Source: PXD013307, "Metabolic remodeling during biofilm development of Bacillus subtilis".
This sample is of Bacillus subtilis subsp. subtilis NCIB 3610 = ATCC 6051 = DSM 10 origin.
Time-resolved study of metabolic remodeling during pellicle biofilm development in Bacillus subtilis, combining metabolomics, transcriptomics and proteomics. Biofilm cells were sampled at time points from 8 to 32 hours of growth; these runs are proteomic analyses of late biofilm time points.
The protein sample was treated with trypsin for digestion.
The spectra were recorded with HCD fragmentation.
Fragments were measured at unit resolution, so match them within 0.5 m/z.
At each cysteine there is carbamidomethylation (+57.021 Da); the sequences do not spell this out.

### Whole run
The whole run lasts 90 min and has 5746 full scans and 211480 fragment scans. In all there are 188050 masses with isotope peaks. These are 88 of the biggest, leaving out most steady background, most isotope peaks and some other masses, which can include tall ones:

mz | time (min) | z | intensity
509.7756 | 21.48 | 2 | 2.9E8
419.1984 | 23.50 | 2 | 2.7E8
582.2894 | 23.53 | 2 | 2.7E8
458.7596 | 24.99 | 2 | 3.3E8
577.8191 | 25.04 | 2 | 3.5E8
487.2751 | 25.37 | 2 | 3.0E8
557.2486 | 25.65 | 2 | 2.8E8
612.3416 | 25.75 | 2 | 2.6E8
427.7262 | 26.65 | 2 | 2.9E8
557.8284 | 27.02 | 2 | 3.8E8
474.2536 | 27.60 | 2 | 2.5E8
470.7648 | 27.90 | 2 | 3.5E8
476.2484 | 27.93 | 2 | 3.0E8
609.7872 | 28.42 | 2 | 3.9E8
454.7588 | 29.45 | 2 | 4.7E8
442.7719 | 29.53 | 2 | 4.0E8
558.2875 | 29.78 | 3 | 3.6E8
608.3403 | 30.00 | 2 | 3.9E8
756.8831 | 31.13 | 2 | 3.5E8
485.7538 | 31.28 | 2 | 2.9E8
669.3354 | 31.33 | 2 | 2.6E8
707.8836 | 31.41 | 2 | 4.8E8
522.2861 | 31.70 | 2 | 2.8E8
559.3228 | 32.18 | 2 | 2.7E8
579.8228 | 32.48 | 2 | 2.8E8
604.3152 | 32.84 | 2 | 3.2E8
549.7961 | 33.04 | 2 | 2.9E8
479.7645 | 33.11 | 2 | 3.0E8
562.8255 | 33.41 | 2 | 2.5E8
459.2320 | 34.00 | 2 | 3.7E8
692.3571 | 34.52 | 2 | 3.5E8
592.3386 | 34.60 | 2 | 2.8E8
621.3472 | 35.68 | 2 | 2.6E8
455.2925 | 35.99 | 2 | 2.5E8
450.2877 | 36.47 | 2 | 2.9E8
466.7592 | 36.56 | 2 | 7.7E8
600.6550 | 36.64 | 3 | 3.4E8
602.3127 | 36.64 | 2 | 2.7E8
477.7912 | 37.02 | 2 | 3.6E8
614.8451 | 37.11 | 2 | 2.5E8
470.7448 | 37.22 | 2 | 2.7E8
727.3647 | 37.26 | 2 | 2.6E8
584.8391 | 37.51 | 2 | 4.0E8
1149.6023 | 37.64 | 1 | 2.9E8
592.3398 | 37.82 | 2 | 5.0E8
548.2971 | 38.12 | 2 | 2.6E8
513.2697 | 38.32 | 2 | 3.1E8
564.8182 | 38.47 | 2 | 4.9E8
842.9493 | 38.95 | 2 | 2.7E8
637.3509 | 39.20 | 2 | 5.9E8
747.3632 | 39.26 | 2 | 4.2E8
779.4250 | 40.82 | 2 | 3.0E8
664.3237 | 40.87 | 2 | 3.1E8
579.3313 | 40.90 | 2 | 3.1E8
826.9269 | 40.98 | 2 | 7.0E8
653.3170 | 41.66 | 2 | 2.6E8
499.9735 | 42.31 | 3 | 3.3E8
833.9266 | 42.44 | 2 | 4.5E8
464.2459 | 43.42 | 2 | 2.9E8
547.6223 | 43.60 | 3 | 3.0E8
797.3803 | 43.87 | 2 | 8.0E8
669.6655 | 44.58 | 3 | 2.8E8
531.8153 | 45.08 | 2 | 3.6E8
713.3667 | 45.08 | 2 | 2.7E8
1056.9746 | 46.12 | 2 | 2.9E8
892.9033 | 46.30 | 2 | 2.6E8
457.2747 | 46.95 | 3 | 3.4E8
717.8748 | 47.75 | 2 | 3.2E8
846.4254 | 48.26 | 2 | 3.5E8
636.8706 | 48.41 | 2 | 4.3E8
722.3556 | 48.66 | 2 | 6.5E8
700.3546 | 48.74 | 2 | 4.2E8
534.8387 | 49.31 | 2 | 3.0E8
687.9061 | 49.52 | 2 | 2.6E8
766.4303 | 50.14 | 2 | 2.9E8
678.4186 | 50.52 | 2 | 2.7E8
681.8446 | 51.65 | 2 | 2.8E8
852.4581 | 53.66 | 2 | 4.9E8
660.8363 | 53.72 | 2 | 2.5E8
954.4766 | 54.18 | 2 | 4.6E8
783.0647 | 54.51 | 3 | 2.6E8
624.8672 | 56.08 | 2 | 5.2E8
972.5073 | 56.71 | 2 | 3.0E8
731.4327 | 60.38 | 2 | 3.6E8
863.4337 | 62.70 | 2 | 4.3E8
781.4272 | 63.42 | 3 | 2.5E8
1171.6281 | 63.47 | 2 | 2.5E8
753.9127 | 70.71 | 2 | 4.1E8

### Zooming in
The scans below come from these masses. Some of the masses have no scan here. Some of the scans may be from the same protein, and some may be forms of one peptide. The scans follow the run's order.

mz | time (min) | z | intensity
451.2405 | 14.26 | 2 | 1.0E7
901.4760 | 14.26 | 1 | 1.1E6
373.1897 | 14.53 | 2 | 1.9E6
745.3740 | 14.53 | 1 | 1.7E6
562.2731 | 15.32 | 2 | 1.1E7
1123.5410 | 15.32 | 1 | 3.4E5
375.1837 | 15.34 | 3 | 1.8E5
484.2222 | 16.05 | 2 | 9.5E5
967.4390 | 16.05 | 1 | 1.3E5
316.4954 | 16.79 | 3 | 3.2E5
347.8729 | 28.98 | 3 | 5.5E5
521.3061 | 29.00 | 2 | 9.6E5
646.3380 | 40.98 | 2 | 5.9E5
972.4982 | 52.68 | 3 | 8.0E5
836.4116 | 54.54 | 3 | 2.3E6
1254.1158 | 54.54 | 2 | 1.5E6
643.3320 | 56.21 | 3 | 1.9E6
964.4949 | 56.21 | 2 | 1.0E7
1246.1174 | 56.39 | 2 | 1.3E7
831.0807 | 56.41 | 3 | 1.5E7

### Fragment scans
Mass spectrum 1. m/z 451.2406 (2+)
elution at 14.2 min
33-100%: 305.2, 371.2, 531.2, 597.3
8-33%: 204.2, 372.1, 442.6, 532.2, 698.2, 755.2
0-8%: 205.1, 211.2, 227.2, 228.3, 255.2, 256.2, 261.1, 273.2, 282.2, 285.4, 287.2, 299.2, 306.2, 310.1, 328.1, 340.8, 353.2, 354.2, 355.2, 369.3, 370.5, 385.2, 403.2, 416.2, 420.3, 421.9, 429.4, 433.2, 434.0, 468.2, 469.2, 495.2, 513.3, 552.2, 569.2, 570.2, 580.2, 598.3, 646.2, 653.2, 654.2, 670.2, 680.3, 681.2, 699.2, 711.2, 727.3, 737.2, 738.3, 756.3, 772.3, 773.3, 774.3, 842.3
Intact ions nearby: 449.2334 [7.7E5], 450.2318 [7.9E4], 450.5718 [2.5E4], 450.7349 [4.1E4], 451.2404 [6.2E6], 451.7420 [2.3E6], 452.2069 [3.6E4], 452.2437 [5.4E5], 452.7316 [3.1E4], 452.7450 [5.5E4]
Hits:
  RVDPETGK, 0.99
Protein: DNA-directed RNA polymerase subunit beta (rpoB, P37870)
Identified fragments: 204.2: y2, 256.2: b2, 287.2: y3-H2O, 305.2: y3, 353.2: b3-H2O, 354.2: b3-NH3, 355.2: b3-NH3 isotope, 371.2: b3, 372.1: b3 isotope, 468.2: b4, 469.2: b4 isotope, 531.2: y5, 532.2: y5 isotope, 569.2: a5, 597.3: b5, 598.3: b5 isotope, 680.3: b6-H2O, 698.2: b6, 699.2: b6 isotope, 737.2: b7-H2O, 755.2: b7, 756.3: b7 isotope

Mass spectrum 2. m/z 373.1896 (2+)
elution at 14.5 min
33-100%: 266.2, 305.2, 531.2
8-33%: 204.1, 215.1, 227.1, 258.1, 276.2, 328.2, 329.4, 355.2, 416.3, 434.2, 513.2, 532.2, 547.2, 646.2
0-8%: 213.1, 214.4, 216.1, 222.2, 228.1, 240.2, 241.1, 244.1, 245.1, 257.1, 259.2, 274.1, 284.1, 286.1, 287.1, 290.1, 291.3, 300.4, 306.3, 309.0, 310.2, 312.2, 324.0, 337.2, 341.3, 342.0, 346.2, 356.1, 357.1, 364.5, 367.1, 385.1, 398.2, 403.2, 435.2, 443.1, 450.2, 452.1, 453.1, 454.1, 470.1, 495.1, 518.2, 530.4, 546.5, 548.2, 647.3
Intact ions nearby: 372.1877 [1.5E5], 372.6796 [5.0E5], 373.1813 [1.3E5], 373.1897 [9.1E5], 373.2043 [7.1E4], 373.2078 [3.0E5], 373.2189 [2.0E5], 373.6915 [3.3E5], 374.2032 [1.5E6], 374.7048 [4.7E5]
Against scan 1, the neutral mass is about 156.10 Da lighter. Shared peaks include that scan's y2, y3 and y5. Moved by the same mass: scan 1's b3 to 215.1 (b2 here).
Hits:
  VDPETGK, 0.99
Protein: DNA-directed RNA polymerase subunit beta (rpoB, P37870)
Identified fragments: 204.1: y2, 215.1: b2, 266.2: y5++, 305.2: y3, 434.2: y4, 435.2: y4 isotope, 513.2: y5-H2O, 531.2: y5, 532.2: y5 isotope, 646.2: y6, 647.3: y6 isotope

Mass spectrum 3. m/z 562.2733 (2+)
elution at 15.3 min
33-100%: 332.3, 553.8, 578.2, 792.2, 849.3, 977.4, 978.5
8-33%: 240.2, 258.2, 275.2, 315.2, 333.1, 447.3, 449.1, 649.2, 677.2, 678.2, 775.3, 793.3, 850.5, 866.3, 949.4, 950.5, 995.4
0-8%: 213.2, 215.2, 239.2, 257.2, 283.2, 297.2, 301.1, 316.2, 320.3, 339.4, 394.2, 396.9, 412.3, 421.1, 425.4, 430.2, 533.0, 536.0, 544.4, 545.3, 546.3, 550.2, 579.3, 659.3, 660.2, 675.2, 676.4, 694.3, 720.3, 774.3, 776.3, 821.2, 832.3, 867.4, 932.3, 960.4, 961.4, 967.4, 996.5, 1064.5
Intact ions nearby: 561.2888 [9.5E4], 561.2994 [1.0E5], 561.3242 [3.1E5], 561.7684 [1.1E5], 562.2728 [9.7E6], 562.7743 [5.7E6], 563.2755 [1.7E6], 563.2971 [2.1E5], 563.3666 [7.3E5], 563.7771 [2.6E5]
Hits:
  RYEEVDGQK, 0.99
Protein: DNA-directed RNA polymerase subunit beta (rpoB, P37870)
Identified fragments: 257.2: y2-H2O, 258.2: y2-NH3, 275.2: y2, 315.2: y3-NH3, 320.3: b2, 332.3: y3, 421.1: a3, 430.2: y4-NH3, 447.3: y4, 449.1: b3, 546.3: y5, 550.2: a4, 578.2: b4, 579.3: b4 isotope, 649.2: a5, 659.3: b5-H2O, 675.2: y6, 677.2: b5, 678.2: b5 isotope, 774.3: b6-H2O, 775.3: b6-NH3, 776.3: b6-NH3 isotope, 792.2: b6, 793.3: b6 isotope, 832.3: b7-NH3, 849.3: b7, 850.5: b7 isotope, 949.4: y8-H2O or a8, 960.4: b8-NH3, 961.4: b8-NH3 isotope, 967.4: y8, 977.4: b8

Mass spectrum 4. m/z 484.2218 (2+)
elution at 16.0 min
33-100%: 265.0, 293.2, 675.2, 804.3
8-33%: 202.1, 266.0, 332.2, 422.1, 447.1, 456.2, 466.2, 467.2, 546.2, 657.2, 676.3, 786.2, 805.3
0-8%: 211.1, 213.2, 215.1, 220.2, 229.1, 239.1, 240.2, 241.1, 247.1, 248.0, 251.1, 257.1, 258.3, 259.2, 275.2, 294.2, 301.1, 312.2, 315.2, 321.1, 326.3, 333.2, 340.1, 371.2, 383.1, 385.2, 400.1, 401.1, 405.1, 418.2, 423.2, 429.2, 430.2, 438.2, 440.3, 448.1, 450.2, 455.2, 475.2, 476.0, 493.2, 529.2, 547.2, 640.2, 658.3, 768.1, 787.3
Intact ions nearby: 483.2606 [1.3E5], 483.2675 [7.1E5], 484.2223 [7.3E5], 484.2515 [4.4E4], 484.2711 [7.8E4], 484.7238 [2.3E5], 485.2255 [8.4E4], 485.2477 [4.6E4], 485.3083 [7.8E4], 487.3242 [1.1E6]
Relative to scan 3, the neutral mass is about 156.10 Da lighter. Recurring here: that scan's y2, y3, y4, y5 and y6. Shifted by that mass: that scan's b3 to 293.2 (b2 here), b4 to 422.1 (b3 here).
Hits:
  YEEVDGQK, 0.99
Protein: DNA-directed RNA polymerase subunit beta (rpoB, P37870)
Identified fragments: 257.1: y2-H2O, 265.0: a2, 275.2: y2, 293.2: b2, 332.2: y3, 422.1: b3, 423.2: b3 isotope, 429.2: y4-H2O, 430.2: y4-NH3, 447.1: y4, 448.1: y4 isotope, 529.2: y5-NH3, 546.2: y5, 547.2: y5 isotope, 657.2: y6-H2O, 675.2: y6, 676.3: y6 isotope, 786.2: y7-H2O, 804.3: y7, 805.3: y7 isotope

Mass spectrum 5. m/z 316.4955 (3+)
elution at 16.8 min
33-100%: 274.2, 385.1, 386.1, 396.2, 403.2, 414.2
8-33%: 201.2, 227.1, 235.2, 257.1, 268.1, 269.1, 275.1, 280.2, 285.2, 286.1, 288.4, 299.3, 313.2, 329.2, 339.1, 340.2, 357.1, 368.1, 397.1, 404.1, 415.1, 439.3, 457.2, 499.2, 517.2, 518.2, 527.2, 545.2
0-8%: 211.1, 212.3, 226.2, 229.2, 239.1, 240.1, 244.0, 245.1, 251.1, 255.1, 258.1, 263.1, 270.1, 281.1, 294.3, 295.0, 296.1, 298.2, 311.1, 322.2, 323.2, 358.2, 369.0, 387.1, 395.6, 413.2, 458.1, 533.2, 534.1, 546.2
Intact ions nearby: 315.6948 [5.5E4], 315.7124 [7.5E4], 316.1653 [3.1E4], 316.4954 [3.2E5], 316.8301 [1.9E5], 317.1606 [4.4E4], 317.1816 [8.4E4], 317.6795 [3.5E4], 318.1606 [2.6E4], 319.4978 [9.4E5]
Hits:
  ERAGMEVR, 0.99
Protein: DNA-directed RNA polymerase subunit beta (rpoB, P37870)
Identified fragments: 268.1: b2-H2O or y4++, 274.2: y2, 286.1: b2, 339.1: b3-H2O, 357.1: b3, 358.2: b3 isotope, 403.2: y3, 404.1: y3 isotope, 414.2: b4, 415.1: b4 isotope, 527.2: b5-H2O, 545.2: b5, 546.2: b5 isotope

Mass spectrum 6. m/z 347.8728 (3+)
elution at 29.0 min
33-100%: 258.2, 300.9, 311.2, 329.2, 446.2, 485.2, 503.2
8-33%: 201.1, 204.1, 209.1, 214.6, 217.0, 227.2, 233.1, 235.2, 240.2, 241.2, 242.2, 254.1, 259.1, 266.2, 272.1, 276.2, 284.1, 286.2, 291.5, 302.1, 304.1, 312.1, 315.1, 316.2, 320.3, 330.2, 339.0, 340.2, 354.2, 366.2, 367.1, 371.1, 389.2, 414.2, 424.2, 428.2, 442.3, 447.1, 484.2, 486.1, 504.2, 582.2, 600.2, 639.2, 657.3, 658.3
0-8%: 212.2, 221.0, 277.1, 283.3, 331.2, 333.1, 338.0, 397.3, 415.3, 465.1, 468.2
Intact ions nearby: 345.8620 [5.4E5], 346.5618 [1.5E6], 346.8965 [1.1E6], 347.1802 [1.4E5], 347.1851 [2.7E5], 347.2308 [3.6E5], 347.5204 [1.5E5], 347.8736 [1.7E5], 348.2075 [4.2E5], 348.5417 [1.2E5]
Hits:
  LSALGPGGLTR, 0.99
Protein: DNA-directed RNA polymerase subunit beta (rpoB, P37870)
Identified fragments: 201.1: b2, 254.1: b3-H2O, 258.2: y2-H2O, 272.1: b3, 300.9: y6++, 329.2: y7++, 389.2: y3, 428.2: y4-H2O, 442.3: b5, 446.2: y4, 447.1: y4 isotope, 503.2: y5, 504.2: y5 isotope, 600.2: y6, 657.3: y7, 658.3: y7 isotope

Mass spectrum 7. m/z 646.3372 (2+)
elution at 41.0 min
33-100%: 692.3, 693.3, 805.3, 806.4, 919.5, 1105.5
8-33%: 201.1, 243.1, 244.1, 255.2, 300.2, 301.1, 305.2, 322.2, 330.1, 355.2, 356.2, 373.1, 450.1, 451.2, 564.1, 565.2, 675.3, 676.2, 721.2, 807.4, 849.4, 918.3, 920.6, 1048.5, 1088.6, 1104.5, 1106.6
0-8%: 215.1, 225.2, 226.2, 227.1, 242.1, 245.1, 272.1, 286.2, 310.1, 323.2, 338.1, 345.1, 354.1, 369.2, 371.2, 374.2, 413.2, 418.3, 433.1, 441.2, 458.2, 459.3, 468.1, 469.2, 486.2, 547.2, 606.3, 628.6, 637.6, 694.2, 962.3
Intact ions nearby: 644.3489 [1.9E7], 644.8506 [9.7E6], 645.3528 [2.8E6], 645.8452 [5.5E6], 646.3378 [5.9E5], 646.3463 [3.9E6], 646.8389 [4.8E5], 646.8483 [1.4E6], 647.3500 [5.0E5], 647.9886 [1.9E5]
Hits:
  SVGELLQN(deam)QFR, 0.55
  SVGELLQNQ(deam)FR, 0.20
  SVGELLQ(deam)NQFR, 0.20
The doubt is over which residue is modified.
Protein: DNA-directed RNA polymerase subunit beta (rpoB, P37870)
Identified fragments for the leading candidate: 226.2: b3-H2O, 227.1: b3-NH3, 244.1: b3, 305.2: y2-NH3, 322.2: y2, 345.1: a4, 355.2: b4-H2O, 373.1: b4, 433.1: y3-NH3, 450.1: y3, 458.2: a5, 468.1: b5-H2O, 486.2: b5, 547.2: y4-H2O, 675.3: y5-H2O, 693.3: y5, 694.2: y5 isotope, 806.4: y6, 807.4: y6 isotope, 919.5: y7, 920.6: y7 isotope, 1048.5: y8, 1105.5: y9, 1106.6: y9 isotope

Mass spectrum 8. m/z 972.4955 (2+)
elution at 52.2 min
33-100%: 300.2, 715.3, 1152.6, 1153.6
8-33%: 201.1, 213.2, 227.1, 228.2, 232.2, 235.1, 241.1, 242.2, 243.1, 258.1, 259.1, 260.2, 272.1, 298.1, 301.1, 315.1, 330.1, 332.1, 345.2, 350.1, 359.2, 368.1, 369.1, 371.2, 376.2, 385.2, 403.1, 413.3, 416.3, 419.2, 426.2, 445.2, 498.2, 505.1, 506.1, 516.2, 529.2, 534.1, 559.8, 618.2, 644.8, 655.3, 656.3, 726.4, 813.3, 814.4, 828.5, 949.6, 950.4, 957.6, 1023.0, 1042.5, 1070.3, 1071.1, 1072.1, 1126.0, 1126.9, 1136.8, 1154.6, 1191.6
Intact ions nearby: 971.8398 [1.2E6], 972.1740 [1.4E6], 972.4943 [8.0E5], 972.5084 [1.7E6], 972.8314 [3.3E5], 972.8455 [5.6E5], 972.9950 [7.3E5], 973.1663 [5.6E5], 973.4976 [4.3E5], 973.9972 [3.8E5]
Hits:
  GEILADGPSM(ox)ELGELALGR, 0.99
Protein: DNA-directed RNA polymerase subunit beta (rpoB, P37870)
Identified fragments: 232.2: y2, 272.1: a3, 300.2: b3, 345.2: y3, 385.2: a4, 413.3: b4, 416.3: y4, 656.3: b7, 715.3: y7, 828.5: y8, 957.6: y9, 1191.6: y11

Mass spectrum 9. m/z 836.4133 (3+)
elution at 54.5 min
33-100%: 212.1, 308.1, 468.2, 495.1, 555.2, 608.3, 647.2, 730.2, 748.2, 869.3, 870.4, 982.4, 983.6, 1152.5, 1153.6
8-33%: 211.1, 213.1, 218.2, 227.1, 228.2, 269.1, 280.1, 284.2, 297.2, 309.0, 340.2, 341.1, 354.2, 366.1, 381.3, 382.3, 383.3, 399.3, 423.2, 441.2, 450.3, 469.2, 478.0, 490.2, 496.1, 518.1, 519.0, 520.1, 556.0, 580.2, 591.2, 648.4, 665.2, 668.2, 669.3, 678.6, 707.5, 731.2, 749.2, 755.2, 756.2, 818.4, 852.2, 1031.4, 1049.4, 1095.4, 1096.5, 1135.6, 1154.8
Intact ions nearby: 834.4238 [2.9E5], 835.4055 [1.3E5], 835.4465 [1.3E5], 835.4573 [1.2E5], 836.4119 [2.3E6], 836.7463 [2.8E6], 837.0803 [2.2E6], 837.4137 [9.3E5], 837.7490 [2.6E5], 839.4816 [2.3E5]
Hits:
  M(ox)CPIETPEGPNIGLINSLSSYAK, 0.99
Protein: DNA-directed RNA polymerase subunit beta (rpoB, P37870)
Identified fragments: 218.2: y2, 308.1: b2, 381.3: y3, 468.2: y4, 469.2: y4 isotope, 518.1: b4, 555.2: y5, 647.2: b5, 668.2: y6, 669.3: y6 isotope, 678.6: b12++, 730.2: b6-H2O, 731.2: b6-H2O isotope, 748.2: b6, 749.2: b6 isotope, 755.2: y7, 756.2: y7 isotope, 869.3: y8, 870.4: y8 isotope, 982.4: y9, 1031.4: b9, 1095.4: y10, 1135.6: y11-NH3, 1152.5: y11

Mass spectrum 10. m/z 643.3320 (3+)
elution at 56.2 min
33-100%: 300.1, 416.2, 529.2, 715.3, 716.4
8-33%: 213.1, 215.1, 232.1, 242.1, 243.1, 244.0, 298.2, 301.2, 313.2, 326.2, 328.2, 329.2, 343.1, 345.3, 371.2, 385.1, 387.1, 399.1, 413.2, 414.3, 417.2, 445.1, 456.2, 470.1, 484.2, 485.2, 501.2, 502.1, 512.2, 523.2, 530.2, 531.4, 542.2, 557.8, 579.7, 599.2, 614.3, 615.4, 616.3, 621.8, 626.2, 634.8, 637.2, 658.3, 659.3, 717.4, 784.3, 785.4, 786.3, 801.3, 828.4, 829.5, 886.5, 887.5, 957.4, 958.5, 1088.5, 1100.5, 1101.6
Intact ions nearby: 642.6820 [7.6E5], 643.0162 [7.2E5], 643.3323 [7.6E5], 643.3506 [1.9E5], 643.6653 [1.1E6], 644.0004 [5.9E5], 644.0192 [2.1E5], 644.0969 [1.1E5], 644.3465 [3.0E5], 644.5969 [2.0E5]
Against scan 8, this peptide measures about 16.00 Da lighter. Shared peaks include that scan's b3, b4, y2, y3, y4, y7, y8 and y9.
Hits:
  GEILADGPSMELGELALGR, 0.99
Protein: DNA-directed RNA polymerase subunit beta (rpoB, P37870)
Identified fragments: 232.1: y2, 300.1: b3, 328.2: y3-NH3, 345.3: y3, 399.1: y4-NH3, 413.2: b4, 416.2: y4, 417.2: y4 isotope, 456.2: a5, 484.2: b5, 512.2: y5-NH3, 529.2: y5, 530.2: y5 isotope, 599.2: b6, 658.3: y6, 715.3: y7, 716.4: y7 isotope, 828.4: y8, 957.4: y9, 958.5: y9 isotope, 1088.5: y10, 1100.5: b11

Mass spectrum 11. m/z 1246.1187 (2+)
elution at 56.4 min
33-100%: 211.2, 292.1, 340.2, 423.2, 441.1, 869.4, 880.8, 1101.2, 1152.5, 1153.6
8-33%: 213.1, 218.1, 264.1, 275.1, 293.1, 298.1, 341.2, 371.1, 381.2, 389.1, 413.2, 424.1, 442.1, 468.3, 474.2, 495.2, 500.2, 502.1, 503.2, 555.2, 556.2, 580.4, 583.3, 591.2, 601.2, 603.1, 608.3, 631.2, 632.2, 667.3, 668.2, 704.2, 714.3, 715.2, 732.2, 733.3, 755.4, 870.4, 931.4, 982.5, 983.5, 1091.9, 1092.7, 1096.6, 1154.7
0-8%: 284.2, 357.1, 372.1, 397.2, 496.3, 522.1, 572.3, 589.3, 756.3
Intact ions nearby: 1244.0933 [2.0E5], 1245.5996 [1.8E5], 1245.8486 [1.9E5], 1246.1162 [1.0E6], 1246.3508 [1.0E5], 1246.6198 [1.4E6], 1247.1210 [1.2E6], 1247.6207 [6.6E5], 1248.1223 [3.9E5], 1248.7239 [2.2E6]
Against scan 9, this peptide measures about 16.00 Da lighter. Shared peaks include that scan's y3, y4, y5, y6, y7, y8, y9 and y11. Moved by the same mass: scan 9's b2 to 292.1, b4 to 502.1, b5 to 631.2, b6 to 732.2.
Hits:
  MCPIETPEGPNIGLINSLSSYAK, 0.99
Protein: DNA-directed RNA polymerase subunit beta (rpoB, P37870)
Identified fragments: 218.1: y2, 264.1: a2, 292.1: b2, 371.1: b3-H2O, 372.1: b3-H2O isotope, 381.2: y3, 389.1: b3, 468.3: y4, 474.2: a4, 502.1: b4, 503.2: b4 isotope, 555.2: y5, 556.2: y5 isotope, 603.1: a5, 631.2: b5, 632.2: b5 isotope, 668.2: y6, 704.2: a6, 714.3: b6-H2O, 732.2: b6, 733.3: b6 isotope, 755.4: y7, 756.3: y7 isotope, 869.4: y8, 870.4: y8 isotope, 880.8: y17++, 982.5: y9, 1152.5: y11

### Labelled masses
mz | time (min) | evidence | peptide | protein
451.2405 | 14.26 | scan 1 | RVDPETGK | rpoB
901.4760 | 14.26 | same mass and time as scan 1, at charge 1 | RVDPETGK | rpoB
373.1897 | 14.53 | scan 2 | VDPETGK | rpoB
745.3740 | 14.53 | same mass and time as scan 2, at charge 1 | VDPETGK | rpoB
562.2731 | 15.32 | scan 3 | RYEEVDGQK | rpoB
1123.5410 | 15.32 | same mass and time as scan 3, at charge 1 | RYEEVDGQK | rpoB
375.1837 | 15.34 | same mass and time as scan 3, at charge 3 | RYEEVDGQK | rpoB
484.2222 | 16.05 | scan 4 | YEEVDGQK | rpoB
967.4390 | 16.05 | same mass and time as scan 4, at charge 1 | YEEVDGQK | rpoB
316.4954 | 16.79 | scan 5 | ERAGMEVR | rpoB
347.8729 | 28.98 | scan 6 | LSALGPGGLTR | rpoB
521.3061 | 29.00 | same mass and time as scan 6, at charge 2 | LSALGPGGLTR | rpoB
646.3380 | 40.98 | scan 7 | SVGELLQN(deam)QFR (site uncertain) | rpoB
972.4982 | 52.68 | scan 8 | GEILADGPSM(ox)ELGELALGR | rpoB
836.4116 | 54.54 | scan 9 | M(ox)CPIETPEGPNIGLINSLSSYAK | rpoB
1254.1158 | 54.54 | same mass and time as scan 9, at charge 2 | M(ox)CPIETPEGPNIGLINSLSSYAK | rpoB
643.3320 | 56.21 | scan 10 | GEILADGPSMELGELALGR | rpoB
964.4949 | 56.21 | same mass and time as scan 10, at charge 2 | GEILADGPSMELGELALGR | rpoB
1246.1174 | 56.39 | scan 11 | MCPIETPEGPNIGLINSLSSYAK | rpoB
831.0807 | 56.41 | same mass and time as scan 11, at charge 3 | MCPIETPEGPNIGLINSLSSYAK | rpoB

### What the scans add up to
- Scans 1, 2, 3, 4, 5, 6, 7, 8, 9, 10 and 11: 9 peptides of DNA-directed RNA polymerase subunit beta (rpoB, P37870). These scans cover residues 411-421, 486-504, 514-536, 549-556, 694-702 and 739-757 of its 1193 residues.